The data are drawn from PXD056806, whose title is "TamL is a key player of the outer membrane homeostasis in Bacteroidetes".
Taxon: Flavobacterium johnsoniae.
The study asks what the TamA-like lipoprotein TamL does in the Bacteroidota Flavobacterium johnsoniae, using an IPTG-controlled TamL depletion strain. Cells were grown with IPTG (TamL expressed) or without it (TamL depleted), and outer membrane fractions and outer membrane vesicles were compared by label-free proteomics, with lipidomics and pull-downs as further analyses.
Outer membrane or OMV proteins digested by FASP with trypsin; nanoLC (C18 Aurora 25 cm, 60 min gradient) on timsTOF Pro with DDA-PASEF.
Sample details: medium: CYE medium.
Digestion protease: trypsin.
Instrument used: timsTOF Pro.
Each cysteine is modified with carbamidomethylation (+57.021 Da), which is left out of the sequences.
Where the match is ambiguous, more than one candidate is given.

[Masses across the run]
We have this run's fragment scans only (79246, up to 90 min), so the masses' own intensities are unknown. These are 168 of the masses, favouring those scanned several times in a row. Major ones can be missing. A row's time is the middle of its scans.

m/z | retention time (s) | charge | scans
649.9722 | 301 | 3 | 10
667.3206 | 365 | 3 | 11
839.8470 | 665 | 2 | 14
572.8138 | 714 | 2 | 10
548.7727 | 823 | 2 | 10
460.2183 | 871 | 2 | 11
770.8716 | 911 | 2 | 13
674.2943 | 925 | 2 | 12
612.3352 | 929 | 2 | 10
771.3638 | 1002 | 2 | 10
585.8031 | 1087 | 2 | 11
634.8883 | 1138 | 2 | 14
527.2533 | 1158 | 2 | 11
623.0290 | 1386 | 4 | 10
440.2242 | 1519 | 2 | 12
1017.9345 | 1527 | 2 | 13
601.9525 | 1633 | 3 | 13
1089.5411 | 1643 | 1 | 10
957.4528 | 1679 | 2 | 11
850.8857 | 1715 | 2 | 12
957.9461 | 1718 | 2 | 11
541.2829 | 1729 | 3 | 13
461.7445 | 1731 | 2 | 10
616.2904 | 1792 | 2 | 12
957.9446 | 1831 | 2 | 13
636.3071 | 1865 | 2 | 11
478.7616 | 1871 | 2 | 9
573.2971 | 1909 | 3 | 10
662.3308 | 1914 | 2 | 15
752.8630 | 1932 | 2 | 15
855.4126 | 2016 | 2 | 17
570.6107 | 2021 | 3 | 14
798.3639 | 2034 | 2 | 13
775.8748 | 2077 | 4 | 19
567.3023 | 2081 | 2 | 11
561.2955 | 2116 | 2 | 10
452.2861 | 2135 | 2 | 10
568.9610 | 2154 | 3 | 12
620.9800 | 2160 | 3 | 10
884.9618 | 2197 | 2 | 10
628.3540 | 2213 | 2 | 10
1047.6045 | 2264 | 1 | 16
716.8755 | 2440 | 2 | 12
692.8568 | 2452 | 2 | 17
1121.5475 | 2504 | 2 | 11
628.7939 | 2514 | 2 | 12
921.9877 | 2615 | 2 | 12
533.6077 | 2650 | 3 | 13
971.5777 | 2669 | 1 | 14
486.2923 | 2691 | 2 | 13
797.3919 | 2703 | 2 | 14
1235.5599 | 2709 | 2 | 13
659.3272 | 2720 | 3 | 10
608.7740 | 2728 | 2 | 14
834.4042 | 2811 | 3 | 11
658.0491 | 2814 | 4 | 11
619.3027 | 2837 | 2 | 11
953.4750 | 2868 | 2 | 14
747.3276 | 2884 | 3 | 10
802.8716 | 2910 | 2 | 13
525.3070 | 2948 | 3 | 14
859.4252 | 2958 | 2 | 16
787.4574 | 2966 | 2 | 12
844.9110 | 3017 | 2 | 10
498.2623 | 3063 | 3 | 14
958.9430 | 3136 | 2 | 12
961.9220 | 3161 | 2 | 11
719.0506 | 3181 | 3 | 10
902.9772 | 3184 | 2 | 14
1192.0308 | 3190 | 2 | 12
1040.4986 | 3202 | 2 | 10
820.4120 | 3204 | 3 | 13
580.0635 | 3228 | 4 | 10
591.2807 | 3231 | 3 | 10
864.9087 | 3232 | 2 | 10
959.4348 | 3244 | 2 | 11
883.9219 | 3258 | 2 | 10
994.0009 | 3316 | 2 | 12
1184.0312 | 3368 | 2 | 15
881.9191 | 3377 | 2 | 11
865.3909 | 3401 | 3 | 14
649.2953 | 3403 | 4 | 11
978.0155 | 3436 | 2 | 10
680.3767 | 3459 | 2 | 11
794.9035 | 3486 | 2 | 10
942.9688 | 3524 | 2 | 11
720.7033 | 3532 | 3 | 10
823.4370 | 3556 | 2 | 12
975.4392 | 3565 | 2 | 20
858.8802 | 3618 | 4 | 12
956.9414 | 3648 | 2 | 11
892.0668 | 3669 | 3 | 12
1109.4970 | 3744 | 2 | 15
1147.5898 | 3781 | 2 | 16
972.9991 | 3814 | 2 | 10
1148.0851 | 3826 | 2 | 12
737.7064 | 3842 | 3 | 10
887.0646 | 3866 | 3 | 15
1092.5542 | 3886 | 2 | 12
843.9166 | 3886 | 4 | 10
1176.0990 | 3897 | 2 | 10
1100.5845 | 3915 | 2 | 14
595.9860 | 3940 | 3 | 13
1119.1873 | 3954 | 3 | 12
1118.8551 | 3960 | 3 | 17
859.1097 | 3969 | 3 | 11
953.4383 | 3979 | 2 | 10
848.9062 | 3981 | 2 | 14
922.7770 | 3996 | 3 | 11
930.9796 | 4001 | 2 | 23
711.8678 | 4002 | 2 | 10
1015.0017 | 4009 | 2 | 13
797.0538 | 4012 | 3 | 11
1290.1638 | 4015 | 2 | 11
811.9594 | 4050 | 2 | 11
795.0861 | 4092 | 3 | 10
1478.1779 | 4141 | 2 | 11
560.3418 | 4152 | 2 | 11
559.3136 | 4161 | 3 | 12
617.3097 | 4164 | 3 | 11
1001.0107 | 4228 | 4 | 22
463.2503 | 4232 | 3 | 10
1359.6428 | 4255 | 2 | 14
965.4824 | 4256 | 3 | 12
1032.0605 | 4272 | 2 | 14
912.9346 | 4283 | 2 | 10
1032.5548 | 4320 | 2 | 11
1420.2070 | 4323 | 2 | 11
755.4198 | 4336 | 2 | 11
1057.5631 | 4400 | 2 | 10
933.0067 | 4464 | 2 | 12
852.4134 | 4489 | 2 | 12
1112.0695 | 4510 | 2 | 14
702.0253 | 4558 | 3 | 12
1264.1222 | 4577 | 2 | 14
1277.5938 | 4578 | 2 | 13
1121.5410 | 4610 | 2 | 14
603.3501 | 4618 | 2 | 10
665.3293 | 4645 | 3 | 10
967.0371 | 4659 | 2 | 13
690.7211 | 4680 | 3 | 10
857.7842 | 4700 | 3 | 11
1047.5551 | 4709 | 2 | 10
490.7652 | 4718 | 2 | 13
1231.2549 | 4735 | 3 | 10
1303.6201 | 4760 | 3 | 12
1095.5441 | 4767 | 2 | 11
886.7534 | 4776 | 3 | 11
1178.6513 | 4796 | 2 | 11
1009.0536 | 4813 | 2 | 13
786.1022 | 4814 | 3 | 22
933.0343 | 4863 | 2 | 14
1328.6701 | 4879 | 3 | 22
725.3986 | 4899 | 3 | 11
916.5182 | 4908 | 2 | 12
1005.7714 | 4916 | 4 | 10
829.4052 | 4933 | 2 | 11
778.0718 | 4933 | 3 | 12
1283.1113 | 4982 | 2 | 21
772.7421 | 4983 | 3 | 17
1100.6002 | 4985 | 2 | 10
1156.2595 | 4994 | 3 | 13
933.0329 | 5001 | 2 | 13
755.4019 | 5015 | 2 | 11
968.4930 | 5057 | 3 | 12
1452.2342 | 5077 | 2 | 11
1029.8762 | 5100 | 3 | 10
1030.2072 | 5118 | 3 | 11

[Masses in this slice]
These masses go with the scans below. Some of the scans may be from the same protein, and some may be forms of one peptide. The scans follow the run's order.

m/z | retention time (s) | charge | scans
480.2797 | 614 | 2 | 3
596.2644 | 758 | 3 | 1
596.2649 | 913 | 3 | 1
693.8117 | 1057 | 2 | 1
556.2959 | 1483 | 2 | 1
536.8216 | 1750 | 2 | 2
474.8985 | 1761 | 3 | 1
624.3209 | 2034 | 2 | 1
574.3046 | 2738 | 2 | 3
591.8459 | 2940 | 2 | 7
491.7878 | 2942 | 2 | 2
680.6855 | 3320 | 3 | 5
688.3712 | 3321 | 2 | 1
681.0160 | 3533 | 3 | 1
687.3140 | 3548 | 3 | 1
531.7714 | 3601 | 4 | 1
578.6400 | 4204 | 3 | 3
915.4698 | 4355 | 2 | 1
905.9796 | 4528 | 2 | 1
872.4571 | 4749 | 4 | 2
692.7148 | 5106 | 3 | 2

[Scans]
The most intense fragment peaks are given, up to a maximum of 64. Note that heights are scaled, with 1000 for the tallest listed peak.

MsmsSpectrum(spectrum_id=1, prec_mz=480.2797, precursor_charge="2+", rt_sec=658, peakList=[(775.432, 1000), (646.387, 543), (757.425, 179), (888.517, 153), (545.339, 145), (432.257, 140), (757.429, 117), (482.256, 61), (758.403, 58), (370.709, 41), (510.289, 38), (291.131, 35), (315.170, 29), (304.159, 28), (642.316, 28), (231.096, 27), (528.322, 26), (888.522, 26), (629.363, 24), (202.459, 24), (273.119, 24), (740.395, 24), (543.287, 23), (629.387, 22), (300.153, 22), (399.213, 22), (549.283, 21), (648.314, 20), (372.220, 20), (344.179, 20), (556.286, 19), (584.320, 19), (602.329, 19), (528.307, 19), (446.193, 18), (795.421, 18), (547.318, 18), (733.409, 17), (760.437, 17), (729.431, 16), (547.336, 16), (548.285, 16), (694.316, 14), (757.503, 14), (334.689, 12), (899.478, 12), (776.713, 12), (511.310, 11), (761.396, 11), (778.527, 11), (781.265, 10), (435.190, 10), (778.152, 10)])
Hits:
  AIETIKER - high
From: Type 2A encapsulin shell protein SrpI-like domain-containing protein (SAMN05444388_102184, A0A1M5IPY1)
What each peak is:
* 231.096 = internal-ET
* 304.159 = y2
* 344.179 = internal-IET
* 432.257 = y3
* 510.289 = b5-H2O
* 528.307 = b5
* 545.339 = y4
* 629.363 = y5-NH3
* 646.387 = y5
* 757.425 = y6-H2O
* 758.403 = y6-NH3
* 775.432 = y6
* 888.517 = y7

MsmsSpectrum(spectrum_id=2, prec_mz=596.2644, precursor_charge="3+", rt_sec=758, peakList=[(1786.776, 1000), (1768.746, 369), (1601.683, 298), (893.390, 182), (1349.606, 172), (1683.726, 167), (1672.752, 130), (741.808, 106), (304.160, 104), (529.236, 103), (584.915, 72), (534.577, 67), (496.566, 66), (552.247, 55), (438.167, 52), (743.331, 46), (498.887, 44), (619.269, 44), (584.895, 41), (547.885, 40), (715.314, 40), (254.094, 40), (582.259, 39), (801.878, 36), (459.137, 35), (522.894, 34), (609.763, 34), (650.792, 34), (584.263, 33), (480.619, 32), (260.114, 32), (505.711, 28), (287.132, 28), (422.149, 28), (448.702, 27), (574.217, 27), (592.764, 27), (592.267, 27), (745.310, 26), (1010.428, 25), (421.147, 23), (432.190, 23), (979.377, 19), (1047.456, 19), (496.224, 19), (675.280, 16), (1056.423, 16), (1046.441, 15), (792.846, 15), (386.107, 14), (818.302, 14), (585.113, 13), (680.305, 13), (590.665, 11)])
Hits:
  NAN[Deamidated]HIEVDCSARDER - low
  N[Deamidated]ANHIEVDCSARDER - very low
Too few site-determining ions to place the modification firmly.
From: Type 2A encapsulin shell protein SrpI-like domain-containing protein (SAMN05444388_102184, A0A1M5IPY1), if the peptide is right
What each peak is (first sequence):
* 287.132 = y2-NH3
* 304.160 = y2
* 421.147 = b4-NH3
* 438.167 = b4
* 496.224 = y12+++
* 609.763 = y10-H2O++
* 680.305 = b6
* 792.846 = y13-NH3++
* 893.390 = y7
* 1349.606 = y11
* 1601.683 = y13
* 1672.752 = y14
* 1786.776 = p

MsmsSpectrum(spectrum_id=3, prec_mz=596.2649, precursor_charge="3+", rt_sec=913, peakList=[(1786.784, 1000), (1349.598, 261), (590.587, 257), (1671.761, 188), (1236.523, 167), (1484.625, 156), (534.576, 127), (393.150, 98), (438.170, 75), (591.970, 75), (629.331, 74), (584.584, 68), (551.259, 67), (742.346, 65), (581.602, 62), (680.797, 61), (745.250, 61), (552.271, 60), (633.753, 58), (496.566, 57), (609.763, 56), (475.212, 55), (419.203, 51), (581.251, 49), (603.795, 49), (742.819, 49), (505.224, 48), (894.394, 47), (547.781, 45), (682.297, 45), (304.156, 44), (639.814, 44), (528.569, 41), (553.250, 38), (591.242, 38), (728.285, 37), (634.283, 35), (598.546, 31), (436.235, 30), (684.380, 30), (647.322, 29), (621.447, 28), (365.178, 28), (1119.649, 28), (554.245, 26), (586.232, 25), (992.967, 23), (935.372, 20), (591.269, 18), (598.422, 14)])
Hits:
  N[Deamidated]ANHIEVDCSARDER - very low
  NAN[Deamidated]HIEVDCSARDER - very low
Too few site-determining ions to place the modification firmly.
From: Type 2A encapsulin shell protein SrpI-like domain-containing protein (SAMN05444388_102184, A0A1M5IPY1), if the peptide is right
What each peak is (first sequence):
* 304.156 = y2
* 438.170 = b4
* 551.259 = b5
* 554.245 = y9++
* 590.587 = p-NH3+++
* 609.763 = y10-H2O++
* 894.394 = b8
* 1236.523 = y10
* 1349.598 = y11
* 1671.761 = y14
* 1786.784 = p

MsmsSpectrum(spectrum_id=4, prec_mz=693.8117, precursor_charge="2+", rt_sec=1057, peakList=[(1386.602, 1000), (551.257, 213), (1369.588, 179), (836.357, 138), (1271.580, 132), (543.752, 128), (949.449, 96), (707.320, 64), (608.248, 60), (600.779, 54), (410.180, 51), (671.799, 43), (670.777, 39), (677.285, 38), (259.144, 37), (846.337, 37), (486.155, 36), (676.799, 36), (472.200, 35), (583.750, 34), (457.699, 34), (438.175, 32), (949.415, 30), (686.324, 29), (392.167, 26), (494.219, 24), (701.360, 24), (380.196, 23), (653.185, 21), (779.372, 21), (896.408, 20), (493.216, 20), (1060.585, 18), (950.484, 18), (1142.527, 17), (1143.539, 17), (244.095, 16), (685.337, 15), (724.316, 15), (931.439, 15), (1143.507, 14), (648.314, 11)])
Hits:
  N[Deamidated]ANHIEVDCSAR - high
From: Type 2A encapsulin shell protein SrpI-like domain-containing protein (SAMN05444388_102184, A0A1M5IPY1)
What each peak is:
* 380.196 = internal-HIE
* 410.180 = a4
* 438.175 = b4
* 493.216 = y4
* 543.752 = y9++
* 551.257 = b5
* 600.779 = y10++
* 608.248 = y5
* 707.320 = y6
* 779.372 = b7
* 836.357 = y7
* 931.439 = y8-H2O
* 949.449 = y8
* 1271.580 = y11

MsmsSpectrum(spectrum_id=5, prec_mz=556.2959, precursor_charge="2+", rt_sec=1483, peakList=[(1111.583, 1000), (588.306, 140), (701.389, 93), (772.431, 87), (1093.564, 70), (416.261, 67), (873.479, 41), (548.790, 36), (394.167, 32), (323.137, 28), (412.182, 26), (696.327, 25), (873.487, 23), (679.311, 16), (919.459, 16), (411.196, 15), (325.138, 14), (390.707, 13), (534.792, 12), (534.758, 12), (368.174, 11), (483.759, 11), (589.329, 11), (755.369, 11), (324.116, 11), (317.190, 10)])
Hits:
  QQT[Dehydrated]ALGDVAAR - very low
From: Type 2A encapsulin shell protein SrpI-like domain-containing protein (SAMN05444388_102184, A0A1M5IPY1), if the peptide is right
What each peak is:
* 317.190 = y3
* 323.137 = b3-NH3
* 394.167 = b4-NH3
* 411.196 = b4
* 416.261 = y4
* 588.306 = y6
* 696.327 = b7
* 701.389 = y7
* 772.431 = y8
* 919.459 = b10-H2O
* 1111.583 = p

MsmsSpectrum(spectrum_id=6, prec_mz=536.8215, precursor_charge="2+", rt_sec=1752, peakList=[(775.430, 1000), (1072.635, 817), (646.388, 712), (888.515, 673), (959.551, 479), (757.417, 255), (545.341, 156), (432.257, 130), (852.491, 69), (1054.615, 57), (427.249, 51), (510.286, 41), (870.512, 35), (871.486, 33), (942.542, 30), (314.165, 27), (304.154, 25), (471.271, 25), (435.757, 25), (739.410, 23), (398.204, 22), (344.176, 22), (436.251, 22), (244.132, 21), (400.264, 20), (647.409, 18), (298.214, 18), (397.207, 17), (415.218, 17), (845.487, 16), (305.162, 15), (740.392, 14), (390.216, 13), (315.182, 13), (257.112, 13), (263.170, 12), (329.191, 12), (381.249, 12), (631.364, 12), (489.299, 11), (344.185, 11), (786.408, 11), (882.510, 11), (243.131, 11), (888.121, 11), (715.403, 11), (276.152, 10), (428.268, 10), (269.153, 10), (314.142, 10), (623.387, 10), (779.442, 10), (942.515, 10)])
Compared with scan 1, the neutral mass is about 113.08 Da heavier. Recurring here: that scan's y3, y4, y5, y6 and y7.
Hits:
  LAIETIKER - high
From: Type 2A encapsulin shell protein SrpI-like domain-containing protein (SAMN05444388_102184, A0A1M5IPY1)
What each peak is:
* 298.214 = b3
* 315.182 = y5-NH3++
* 415.218 = internal-AIET
* 432.257 = y3
* 435.757 = y7-H2O++
* 436.251 = y7-NH3++
* 471.271 = y8-H2O++
* 545.341 = y4
* 646.388 = y5
* 757.417 = y6-H2O
* 775.430 = y6
* 870.512 = y7-H2O
* 871.486 = y7-NH3
* 888.515 = y7
* 959.551 = y8
* 1072.635 = p

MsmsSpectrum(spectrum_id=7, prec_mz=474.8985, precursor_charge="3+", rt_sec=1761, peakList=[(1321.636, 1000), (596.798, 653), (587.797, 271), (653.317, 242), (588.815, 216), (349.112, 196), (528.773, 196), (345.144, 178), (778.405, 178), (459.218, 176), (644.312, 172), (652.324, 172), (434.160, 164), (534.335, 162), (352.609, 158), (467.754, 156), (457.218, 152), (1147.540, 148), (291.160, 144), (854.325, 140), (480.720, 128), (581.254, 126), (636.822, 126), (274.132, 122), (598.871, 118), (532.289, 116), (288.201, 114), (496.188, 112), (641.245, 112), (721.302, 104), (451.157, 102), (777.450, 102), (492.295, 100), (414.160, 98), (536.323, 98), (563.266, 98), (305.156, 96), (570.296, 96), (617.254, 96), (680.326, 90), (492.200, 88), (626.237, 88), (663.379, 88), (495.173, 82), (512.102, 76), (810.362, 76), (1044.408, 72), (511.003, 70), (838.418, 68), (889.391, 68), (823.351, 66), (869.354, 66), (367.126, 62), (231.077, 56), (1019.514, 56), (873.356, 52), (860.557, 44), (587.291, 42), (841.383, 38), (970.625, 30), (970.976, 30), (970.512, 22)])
Hits:
  TEEERDEVFIR - high
From: Probable ATP-binding protein YbiT (SAMN05444388_10220, A0A1M6XU67)
What each peak is:
* 288.201 = y2
* 467.754 = y7++
* 534.335 = y4
* 587.797 = y9-H2O++
* 596.798 = y9++
* 663.379 = y5
* 778.405 = y6
* 1321.636 = y10

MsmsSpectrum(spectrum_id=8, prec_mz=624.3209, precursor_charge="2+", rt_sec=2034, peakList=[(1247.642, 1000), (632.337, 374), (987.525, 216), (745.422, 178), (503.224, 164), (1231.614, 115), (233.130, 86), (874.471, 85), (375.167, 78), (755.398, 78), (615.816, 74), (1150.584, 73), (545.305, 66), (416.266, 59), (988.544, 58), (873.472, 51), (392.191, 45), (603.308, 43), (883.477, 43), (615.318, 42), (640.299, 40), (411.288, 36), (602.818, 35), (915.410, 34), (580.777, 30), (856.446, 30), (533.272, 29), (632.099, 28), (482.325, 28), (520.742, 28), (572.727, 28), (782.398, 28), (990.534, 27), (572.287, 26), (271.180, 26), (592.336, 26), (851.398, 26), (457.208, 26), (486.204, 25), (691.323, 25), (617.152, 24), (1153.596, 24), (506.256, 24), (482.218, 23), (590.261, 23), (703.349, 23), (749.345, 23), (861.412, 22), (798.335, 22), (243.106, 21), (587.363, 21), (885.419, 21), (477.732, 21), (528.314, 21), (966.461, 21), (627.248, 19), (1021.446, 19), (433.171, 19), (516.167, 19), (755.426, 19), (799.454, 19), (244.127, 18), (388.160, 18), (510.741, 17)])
Hits:
  PYNQISEQLR - high
From: Type 2A encapsulin shell protein SrpI-like domain-containing protein (SAMN05444388_102184, A0A1M5IPY1)
What each peak is:
* 233.130 = a2
* 271.180 = y2-NH3
* 375.167 = b3
* 416.266 = y3
* 486.204 = b4-NH3
* 503.224 = b4
* 545.305 = y4
* 615.318 = p-H2O++
* 615.816 = p-NH3++
* 632.337 = y5
* 703.349 = b6
* 745.422 = y6
* 856.446 = y7-NH3
* 873.472 = y7
* 987.525 = y8
* 1150.584 = y9
* 1247.642 = p

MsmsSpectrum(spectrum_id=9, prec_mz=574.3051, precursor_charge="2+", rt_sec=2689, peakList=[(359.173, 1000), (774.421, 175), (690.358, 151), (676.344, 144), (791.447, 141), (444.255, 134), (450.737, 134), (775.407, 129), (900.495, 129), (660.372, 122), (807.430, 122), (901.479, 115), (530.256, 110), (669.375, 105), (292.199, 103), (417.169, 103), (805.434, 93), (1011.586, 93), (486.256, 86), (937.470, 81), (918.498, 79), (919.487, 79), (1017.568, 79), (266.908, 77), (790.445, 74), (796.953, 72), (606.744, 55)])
Hits:
  MVQLTGEELK - very low
From: TonB-dependent receptor (Fjoh_2098, A5FI41), if the peptide is right
What each peak is:
* 359.173 = b3
* 450.737 = y8-NH3++
* 676.344 = y6

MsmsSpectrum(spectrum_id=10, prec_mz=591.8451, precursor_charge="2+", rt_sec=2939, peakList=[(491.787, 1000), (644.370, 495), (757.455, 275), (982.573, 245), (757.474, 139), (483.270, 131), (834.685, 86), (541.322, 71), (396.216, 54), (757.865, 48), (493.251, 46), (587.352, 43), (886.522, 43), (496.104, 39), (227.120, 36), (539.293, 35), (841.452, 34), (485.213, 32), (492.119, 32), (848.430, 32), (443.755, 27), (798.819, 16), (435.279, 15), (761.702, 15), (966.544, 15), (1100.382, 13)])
Hits:
  TVPQIGTITPR - high
From: Type 2A encapsulin shell protein SrpI-like domain-containing protein (SAMN05444388_102184, A0A1M5IPY1)
What each peak is:
* 483.270 = y9-NH3++
* 491.787 = y9++
* 541.322 = y10++
* 587.352 = y5
* 644.370 = y6
* 757.455 = y7
* 982.573 = y9

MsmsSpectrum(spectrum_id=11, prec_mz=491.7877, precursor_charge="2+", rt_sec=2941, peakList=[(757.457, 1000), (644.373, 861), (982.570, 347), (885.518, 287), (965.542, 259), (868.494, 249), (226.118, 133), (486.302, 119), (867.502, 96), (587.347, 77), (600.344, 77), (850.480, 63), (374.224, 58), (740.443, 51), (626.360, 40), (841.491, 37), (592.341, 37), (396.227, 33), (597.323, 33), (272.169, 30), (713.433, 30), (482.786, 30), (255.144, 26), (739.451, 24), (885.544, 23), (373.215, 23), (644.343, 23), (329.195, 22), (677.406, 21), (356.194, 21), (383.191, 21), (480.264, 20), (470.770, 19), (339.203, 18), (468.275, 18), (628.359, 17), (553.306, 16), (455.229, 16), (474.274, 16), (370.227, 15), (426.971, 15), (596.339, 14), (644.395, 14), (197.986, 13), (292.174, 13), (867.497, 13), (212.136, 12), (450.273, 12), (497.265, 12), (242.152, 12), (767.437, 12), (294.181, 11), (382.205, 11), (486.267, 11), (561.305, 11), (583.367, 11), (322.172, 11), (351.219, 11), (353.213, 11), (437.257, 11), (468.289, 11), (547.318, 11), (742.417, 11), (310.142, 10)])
Relative to scan 10, the neutral mass is about 200.11 Da lighter. Recurring here: that scan's y5, y6 and y7.
Hits:
  PQIGTITPR - high
From: Type 2A encapsulin shell protein SrpI-like domain-containing protein (SAMN05444388_102184, A0A1M5IPY1)
What each peak is:
* 226.118 = b2
* 242.152 = internal-QI
* 255.144 = y2-NH3
* 272.169 = y2
* 294.181 = y5++
* 322.172 = b3-NH3
* 339.203 = b3
* 356.194 = y3-NH3
* 370.227 = y7-H2O++
* 373.215 = y3
* 396.227 = b4
* 468.289 = y4-H2O
* 482.786 = p-H2O++
* 486.302 = y4
* 497.265 = b5
* 587.347 = y5
* 592.341 = b6-H2O
* 626.360 = y6-H2O
* 644.373 = y6
* 739.451 = y7-H2O
* 740.443 = y7-NH3
* 757.457 = y7
* 867.502 = y8-H2O
* 868.494 = y8-NH3
* 885.518 = y8
* 982.570 = p

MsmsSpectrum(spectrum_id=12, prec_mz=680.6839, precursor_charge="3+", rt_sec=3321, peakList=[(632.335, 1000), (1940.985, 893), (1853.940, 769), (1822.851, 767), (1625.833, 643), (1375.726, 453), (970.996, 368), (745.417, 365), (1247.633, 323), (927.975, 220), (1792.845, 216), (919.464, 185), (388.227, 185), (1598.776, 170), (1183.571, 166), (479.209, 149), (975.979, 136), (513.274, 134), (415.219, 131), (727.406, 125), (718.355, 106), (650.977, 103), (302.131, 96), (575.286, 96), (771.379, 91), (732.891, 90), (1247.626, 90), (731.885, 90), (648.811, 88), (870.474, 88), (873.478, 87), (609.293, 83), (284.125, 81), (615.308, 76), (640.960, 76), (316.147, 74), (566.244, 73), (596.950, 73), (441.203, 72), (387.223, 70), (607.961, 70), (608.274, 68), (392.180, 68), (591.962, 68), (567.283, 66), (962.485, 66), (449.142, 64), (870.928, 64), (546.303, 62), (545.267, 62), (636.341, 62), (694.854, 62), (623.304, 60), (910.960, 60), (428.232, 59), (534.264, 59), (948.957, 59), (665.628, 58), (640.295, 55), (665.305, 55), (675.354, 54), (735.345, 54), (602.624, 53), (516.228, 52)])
Against scan 8, the neutral mass is about 792.40 Da heavier. Shared peaks include that scan's y5, y6 and y7.
Hits:
  VSDLYSKPYNQISEQLR - high
From: Type 2A encapsulin shell protein SrpI-like domain-containing protein (SAMN05444388_102184, A0A1M5IPY1)
What each peak is:
* 284.125 = b3-H2O
* 302.131 = b3
* 387.223 = a4
* 392.180 = internal-DLY
* 415.219 = b4
* 428.232 = y7-H2O++
* 567.283 = y9-NH3++
* 575.286 = b10-H2O++
* 615.308 = y5-NH3
* 632.335 = y5
* 665.305 = b6
* 727.406 = y6-H2O
* 731.885 = y12++
* 745.417 = y6
* 873.478 = y7
* 962.485 = y16-NH3++
* 970.996 = y16++
* 1247.633 = y10
* 1375.726 = y11
* 1625.833 = y13
* 1853.940 = y15
* 1940.985 = y16

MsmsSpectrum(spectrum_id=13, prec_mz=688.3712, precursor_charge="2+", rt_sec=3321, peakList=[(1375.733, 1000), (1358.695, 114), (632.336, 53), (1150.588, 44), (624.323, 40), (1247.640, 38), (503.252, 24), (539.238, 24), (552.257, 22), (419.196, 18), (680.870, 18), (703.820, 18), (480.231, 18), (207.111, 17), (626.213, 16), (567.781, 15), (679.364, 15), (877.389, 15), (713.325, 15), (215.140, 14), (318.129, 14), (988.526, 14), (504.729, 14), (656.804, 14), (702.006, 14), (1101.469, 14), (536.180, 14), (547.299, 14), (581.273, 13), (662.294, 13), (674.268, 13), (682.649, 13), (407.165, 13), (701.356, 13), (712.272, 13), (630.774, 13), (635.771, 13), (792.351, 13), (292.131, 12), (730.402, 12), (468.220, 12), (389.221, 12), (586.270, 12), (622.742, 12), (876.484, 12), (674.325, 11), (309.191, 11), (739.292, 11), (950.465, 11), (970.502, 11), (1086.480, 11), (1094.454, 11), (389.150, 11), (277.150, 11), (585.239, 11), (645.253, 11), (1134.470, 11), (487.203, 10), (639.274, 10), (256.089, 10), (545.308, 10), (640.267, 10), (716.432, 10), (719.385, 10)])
Compared with scan 8, this peptide measures about 128.10 Da heavier. Shared peaks include that scan's y4, y5 and y9.
Hits:
  KPYNQISEQLR - medium
From: Type 2A encapsulin shell protein SrpI-like domain-containing protein (SAMN05444388_102184, A0A1M5IPY1), if the peptide is right
What each peak is:
* 389.221 = b3
* 545.308 = y4
* 624.323 = y10++
* 632.336 = y5
* 679.364 = p-H2O++
* 970.502 = y8-NH3
* 1150.588 = y9
* 1247.640 = y10
* 1375.733 = p

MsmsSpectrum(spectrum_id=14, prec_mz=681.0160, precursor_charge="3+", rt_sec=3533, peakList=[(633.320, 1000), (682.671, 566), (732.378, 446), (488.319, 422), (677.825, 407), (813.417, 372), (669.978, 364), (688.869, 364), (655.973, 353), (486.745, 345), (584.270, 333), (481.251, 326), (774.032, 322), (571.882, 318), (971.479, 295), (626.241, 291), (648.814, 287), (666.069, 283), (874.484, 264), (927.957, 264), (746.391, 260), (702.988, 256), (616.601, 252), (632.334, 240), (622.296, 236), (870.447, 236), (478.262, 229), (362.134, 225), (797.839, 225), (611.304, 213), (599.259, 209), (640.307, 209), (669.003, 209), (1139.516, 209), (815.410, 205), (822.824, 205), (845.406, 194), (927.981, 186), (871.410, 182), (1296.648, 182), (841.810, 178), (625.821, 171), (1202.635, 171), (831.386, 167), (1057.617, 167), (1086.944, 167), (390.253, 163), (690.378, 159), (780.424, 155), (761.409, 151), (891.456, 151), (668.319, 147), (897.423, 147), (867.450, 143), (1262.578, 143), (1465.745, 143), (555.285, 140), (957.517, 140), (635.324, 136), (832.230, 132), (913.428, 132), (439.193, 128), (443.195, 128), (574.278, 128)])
Against scan 12, the neutral mass is about 1.00 Da heavier. Moved by the same mass, divided by the ion's charge: scan 12's y5 to 633.320, y12++ to 732.378, y16++ to 971.479.
Hits:
  VSDLYSKPYNQISEQ[Deamidated]LR - low
From: Type 2A encapsulin shell protein SrpI-like domain-containing protein (SAMN05444388_102184, A0A1M5IPY1), if the peptide is right
What each peak is:
* 633.320 = y5
* 688.869 = y11++
* 732.378 = y12++
* 746.391 = y6
* 870.447 = y14++
* 927.957 = y15++
* 971.479 = y16++

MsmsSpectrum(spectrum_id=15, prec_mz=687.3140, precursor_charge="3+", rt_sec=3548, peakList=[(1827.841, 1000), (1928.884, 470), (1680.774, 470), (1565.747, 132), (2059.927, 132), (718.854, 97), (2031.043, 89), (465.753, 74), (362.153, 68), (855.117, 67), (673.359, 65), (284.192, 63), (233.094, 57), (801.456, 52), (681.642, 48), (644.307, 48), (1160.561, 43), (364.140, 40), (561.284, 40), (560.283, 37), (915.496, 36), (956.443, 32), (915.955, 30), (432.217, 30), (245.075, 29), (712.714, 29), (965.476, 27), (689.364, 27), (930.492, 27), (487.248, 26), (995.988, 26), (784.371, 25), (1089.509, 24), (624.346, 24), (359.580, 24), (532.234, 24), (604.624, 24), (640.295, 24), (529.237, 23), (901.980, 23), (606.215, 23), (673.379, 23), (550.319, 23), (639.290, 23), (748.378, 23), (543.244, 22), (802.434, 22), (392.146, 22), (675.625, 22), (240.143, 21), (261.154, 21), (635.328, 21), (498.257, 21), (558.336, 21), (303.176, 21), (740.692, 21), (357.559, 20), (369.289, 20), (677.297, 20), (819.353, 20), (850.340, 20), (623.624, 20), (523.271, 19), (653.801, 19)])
Hits:
  MTFDEYLDDEKIQEQR - high
From: Probable ATP-binding protein YbiT (SAMN05444388_10220, A0A1M6XU67)
What each peak is:
* 233.094 = b2
* 245.075 = internal-DE
* 303.176 = y2
* 362.153 = b3-H2O
* 392.146 = internal-FDE
* 432.217 = y3
* 465.753 = y7++
* 523.271 = y8++
* 543.244 = y4-NH3
* 560.283 = y4
* 606.215 = b5-H2O
* 673.359 = y5
* 681.642 = p-NH3+++
* 718.854 = y11++
* 801.456 = y6
* 930.492 = y7
* 956.443 = y15-NH3++
* 1160.561 = y9
* 1565.747 = y12
* 1680.774 = y13
* 1827.841 = y14
* 1928.884 = y15
* 2059.927 = p

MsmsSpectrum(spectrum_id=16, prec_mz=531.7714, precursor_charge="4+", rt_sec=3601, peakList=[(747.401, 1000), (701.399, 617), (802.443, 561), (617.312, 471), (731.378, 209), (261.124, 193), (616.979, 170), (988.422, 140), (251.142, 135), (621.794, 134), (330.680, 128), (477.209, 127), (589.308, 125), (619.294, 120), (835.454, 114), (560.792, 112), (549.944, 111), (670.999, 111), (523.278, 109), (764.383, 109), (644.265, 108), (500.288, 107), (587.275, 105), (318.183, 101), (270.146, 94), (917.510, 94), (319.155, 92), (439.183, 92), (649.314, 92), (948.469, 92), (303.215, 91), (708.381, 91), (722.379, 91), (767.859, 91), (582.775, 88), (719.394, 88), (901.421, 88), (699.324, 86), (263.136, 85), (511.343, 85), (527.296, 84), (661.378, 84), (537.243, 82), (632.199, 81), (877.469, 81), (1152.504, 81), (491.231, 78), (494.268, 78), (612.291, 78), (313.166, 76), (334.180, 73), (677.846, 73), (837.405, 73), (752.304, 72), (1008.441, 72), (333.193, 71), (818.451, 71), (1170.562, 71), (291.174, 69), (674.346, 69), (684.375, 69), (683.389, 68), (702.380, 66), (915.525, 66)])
Hits:
  LYSILHDYDSGISEVEKR - fairly high
From: Uncharacterized protein (Fjoh_3455, A5FE98)
What each peak is:
* 303.215 = y2
* 494.268 = y9-NH3++
* 549.944 = y14+++
* 670.999 = y17+++
* 699.324 = y12++
* 747.401 = y6
* 767.859 = y13++
* 917.510 = y8

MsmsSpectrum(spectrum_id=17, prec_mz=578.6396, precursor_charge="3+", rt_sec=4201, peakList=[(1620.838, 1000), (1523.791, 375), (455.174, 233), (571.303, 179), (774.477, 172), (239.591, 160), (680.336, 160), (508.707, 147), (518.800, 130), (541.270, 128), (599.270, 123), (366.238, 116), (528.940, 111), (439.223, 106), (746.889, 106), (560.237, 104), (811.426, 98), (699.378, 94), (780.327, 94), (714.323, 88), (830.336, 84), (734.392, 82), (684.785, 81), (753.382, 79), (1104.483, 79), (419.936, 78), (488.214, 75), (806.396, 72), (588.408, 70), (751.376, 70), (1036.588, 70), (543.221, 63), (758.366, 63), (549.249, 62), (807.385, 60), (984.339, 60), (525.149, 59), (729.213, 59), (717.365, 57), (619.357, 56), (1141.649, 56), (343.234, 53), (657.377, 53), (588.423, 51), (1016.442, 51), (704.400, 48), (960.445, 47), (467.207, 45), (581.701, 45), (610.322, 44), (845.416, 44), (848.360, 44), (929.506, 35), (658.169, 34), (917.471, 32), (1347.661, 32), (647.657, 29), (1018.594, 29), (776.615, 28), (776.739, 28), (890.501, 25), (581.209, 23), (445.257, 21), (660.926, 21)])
Hits:
  LPGGNGTTFDWSILKK - fairly high
From: N-(5'-phosphoribosyl)anthranilate isomerase (trpF, A5FA72)
What each peak is:
* 439.223 = b5
* 445.257 = y7++
* 518.800 = y8++
* 588.408 = y5
* 680.336 = b8-H2O
* 753.382 = y14-H2O++
* 774.477 = y6
* 845.416 = b9
* 960.445 = b10
* 1036.588 = y8
* 1523.791 = y14
* 1620.838 = y15

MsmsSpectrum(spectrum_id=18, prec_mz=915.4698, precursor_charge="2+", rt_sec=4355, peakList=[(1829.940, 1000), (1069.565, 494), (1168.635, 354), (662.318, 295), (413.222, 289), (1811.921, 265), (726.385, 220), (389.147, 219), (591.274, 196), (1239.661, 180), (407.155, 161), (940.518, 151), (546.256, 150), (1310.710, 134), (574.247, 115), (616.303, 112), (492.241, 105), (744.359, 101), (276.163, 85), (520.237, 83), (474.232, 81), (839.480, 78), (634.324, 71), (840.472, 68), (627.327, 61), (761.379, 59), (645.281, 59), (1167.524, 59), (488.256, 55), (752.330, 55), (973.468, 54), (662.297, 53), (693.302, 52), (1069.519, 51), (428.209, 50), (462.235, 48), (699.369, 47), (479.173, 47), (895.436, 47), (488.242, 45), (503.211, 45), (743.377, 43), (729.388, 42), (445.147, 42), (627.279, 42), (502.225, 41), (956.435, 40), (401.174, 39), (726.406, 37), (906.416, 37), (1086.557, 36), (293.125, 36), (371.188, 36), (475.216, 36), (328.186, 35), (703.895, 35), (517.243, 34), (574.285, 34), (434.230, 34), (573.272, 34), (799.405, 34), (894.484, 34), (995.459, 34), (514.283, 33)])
Hits:
  EYNLAAVQ[Deamidated]TIVDVHTR - high
From: Type 2A encapsulin shell protein SrpI-like domain-containing protein (SAMN05444388_102184, A0A1M5IPY1)
What each peak is:
* 276.163 = y2
* 328.186 = internal-IVD
* 389.147 = b3-H2O
* 407.155 = b3
* 413.222 = y3
* 462.235 = internal-YNLA
* 492.241 = a4
* 502.225 = b4-H2O
* 503.211 = b4-NH3
* 520.237 = b4
* 573.272 = b5-H2O
* 574.247 = b5-NH3
* 591.274 = b5
* 627.327 = y5
* 645.281 = b6-NH3
* 662.318 = b6
* 703.895 = y13-NH3++
* 726.385 = y6
* 743.377 = b7-H2O
* 744.359 = b7-NH3
* 761.379 = b7
* 839.480 = y7
* 940.518 = y8
* 973.468 = b9-H2O
* 1069.565 = y9
* 1086.557 = b10-H2O
* 1168.635 = y10
* 1239.661 = y11
* 1310.710 = y12
* 1829.940 = p

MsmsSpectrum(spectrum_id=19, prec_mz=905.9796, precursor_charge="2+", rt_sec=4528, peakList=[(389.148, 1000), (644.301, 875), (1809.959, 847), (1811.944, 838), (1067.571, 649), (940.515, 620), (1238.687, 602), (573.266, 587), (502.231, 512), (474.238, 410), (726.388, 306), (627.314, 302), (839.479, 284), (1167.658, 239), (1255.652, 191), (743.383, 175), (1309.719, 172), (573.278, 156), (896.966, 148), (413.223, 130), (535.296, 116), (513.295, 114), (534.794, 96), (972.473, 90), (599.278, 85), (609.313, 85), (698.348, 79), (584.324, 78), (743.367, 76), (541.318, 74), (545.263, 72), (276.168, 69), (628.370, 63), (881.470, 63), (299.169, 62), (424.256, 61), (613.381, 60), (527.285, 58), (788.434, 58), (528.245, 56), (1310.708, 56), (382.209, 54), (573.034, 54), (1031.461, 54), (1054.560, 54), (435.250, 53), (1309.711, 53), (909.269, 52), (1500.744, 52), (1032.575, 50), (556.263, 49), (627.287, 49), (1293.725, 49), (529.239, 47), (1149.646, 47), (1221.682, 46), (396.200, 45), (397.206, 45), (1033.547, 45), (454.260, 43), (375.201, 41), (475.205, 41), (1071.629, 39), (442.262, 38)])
Against scan 18, this peptide measures about 18.98 Da lighter. Recurring here: that scan's y2, y3, y5, y6, y7 and y8.
Hits:
  [Glu->pyro-Glu]-EYNLAAVQTIVDVHTR - medium
From: Type 2A encapsulin shell protein SrpI-like domain-containing protein (SAMN05444388_102184, A0A1M5IPY1), if the peptide is right
What each peak is:
* 276.168 = y2
* 299.169 = internal-NLA
* 389.148 = b3
* 396.200 = y3-NH3
* 413.223 = y3
* 502.231 = b4
* 534.794 = y9++
* 535.296 = y9++ 13C
* 573.266 = b5
* 584.324 = y10++
* 609.313 = y5-H2O
* 627.287 = b6-NH3
* 627.314 = y5
* 644.301 = b6
* 726.388 = y6
* 743.367 = b7
* 839.479 = y7
* 896.966 = p-H2O++
* 940.515 = y8
* 972.473 = b9
* 1067.571 = b10-H2O
* 1149.646 = y10-H2O
* 1167.658 = y10
* 1221.682 = y11-NH3
* 1238.687 = y11
* 1309.719 = y12

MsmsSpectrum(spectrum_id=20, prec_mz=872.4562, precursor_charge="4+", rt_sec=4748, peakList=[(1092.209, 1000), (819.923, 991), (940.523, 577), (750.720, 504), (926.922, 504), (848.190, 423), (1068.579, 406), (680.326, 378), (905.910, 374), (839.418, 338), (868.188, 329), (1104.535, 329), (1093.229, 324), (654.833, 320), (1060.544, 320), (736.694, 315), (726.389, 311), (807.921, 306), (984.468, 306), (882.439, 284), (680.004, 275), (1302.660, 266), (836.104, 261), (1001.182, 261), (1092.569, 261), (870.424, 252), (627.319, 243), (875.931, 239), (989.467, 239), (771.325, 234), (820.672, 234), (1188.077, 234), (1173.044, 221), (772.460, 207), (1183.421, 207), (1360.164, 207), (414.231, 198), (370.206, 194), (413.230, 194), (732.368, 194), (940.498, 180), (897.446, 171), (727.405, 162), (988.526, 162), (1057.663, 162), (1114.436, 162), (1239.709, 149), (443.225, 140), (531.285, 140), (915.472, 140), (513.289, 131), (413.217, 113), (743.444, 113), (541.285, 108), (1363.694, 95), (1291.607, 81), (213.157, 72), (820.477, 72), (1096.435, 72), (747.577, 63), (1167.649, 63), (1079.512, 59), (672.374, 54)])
Relative to scan 18, this peptide measures about 1656.87 Da heavier. The peaks in common include scan 18's y3, y5, y6 and y8.
Hits:
  VLPNTFVDYIENPREYNLAAVQTIVDVHTR - fairly high
From: Type 2A encapsulin shell protein SrpI-like domain-containing protein (SAMN05444388_102184, A0A1M5IPY1)
What each peak is:
* 213.157 = b2
* 370.206 = internal-NLAA
* 413.230 = y3
* 627.319 = y5
* 672.374 = b6
* 726.389 = y6
* 868.188 = p-NH3++++
* 940.523 = y8
* 1068.579 = y9
* 1092.209 = y28+++
* 1167.649 = y10

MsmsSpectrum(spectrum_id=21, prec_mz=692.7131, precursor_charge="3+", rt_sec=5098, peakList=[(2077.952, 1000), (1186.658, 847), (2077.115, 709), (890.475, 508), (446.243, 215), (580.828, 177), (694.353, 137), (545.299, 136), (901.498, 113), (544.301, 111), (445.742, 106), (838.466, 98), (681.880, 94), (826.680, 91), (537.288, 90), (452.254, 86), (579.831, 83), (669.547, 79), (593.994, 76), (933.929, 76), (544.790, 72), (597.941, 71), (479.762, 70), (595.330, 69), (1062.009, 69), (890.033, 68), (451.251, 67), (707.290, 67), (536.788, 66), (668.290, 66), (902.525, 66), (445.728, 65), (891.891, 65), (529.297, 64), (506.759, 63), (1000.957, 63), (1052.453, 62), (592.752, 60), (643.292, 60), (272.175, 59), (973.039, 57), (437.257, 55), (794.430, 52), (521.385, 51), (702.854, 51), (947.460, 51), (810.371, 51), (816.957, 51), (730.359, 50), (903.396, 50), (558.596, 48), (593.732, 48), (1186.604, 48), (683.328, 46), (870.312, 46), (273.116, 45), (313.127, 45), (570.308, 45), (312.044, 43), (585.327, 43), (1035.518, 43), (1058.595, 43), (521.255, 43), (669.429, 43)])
Hits:
  WLTHLLHWVPVESGVFR - fairly high
From: Type 2A encapsulin shell protein SrpI-like domain-containing protein (SAMN05444388_102184, A0A1M5IPY1)
What each peak is:
* 272.175 = a2
* 445.742 = y8++
* 451.251 = b7++
* 544.301 = b8++
* 694.353 = y6
* 838.466 = y14++
* 890.475 = y8
* 901.498 = b7
* 1186.658 = b9

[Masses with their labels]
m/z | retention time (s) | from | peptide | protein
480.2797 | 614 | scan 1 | AIETIKER | Type 2A encapsulin shell protein SrpI-like domain-containing protein (A0A1M5IPY1)
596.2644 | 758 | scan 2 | NAN[Deamidated]HIEVDCSARDER (only a guess) | Type 2A encapsulin shell protein SrpI-like domain-containing protein (A0A1M5IPY1), if the peptide is right
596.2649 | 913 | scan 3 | N[Deamidated]ANHIEVDCSARDER (only a guess) | Type 2A encapsulin shell protein SrpI-like domain-containing protein (A0A1M5IPY1), if the peptide is right
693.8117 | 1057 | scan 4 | N[Deamidated]ANHIEVDCSAR | Type 2A encapsulin shell protein SrpI-like domain-containing protein (A0A1M5IPY1)
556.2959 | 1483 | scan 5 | QQT[Dehydrated]ALGDVAAR (only a guess) | Type 2A encapsulin shell protein SrpI-like domain-containing protein (A0A1M5IPY1), if the peptide is right
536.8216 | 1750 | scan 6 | LAIETIKER | Type 2A encapsulin shell protein SrpI-like domain-containing protein (A0A1M5IPY1)
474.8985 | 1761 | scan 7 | TEEERDEVFIR | Probable ATP-binding protein YbiT (A0A1M6XU67)
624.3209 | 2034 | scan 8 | PYNQISEQLR | Type 2A encapsulin shell protein SrpI-like domain-containing protein (A0A1M5IPY1)
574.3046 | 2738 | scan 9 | MVQLTGEELK (only a guess) | TonB-dependent receptor (A5FI41), if the peptide is right
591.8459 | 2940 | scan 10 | TVPQIGTITPR | Type 2A encapsulin shell protein SrpI-like domain-containing protein (A0A1M5IPY1)
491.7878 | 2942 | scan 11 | PQIGTITPR | Type 2A encapsulin shell protein SrpI-like domain-containing protein (A0A1M5IPY1)
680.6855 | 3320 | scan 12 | VSDLYSKPYNQISEQLR | Type 2A encapsulin shell protein SrpI-like domain-containing protein (A0A1M5IPY1)
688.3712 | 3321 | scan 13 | KPYNQISEQLR (uncertain) | Type 2A encapsulin shell protein SrpI-like domain-containing protein (A0A1M5IPY1), if the peptide is right
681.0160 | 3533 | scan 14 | VSDLYSKPYNQISEQ[Deamidated]LR (uncertain) | Type 2A encapsulin shell protein SrpI-like domain-containing protein (A0A1M5IPY1), if the peptide is right
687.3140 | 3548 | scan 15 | MTFDEYLDDEKIQEQR | Probable ATP-binding protein YbiT (A0A1M6XU67)
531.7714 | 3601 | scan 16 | LYSILHDYDSGISEVEKR | Uncharacterized protein (A5FE98)
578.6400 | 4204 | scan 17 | LPGGNGTTFDWSILKK | trpF
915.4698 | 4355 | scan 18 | EYNLAAVQ[Deamidated]TIVDVHTR | Type 2A encapsulin shell protein SrpI-like domain-containing protein (A0A1M5IPY1)
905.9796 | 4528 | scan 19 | [Glu->pyro-Glu]-EYNLAAVQTIVDVHTR (uncertain) | Type 2A encapsulin shell protein SrpI-like domain-containing protein (A0A1M5IPY1), if the peptide is right
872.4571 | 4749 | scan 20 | VLPNTFVDYIENPREYNLAAVQTIVDVHTR | Type 2A encapsulin shell protein SrpI-like domain-containing protein (A0A1M5IPY1)
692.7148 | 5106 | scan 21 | WLTHLLHWVPVESGVFR | Type 2A encapsulin shell protein SrpI-like domain-containing protein (A0A1M5IPY1)

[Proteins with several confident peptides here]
- Scans 1, 4, 6, 8, 10, 11, 12, 18, 20 and 21: 10 peptides of Type 2A encapsulin shell protein SrpI-like domain-containing protein (SAMN05444388_102184, A0A1M5IPY1). These scans cover residues 25-52, 58-69 and 73-128 of its 306 residues. Scans 2, 3, 5, 13, 14 and 19 may belong here too.
- Scans 7 and 15: 2 peptides of Probable ATP-binding protein YbiT (SAMN05444388_10220, A0A1M6XU67). These scans cover residues 409-419 and 518-533 of its 539 residues.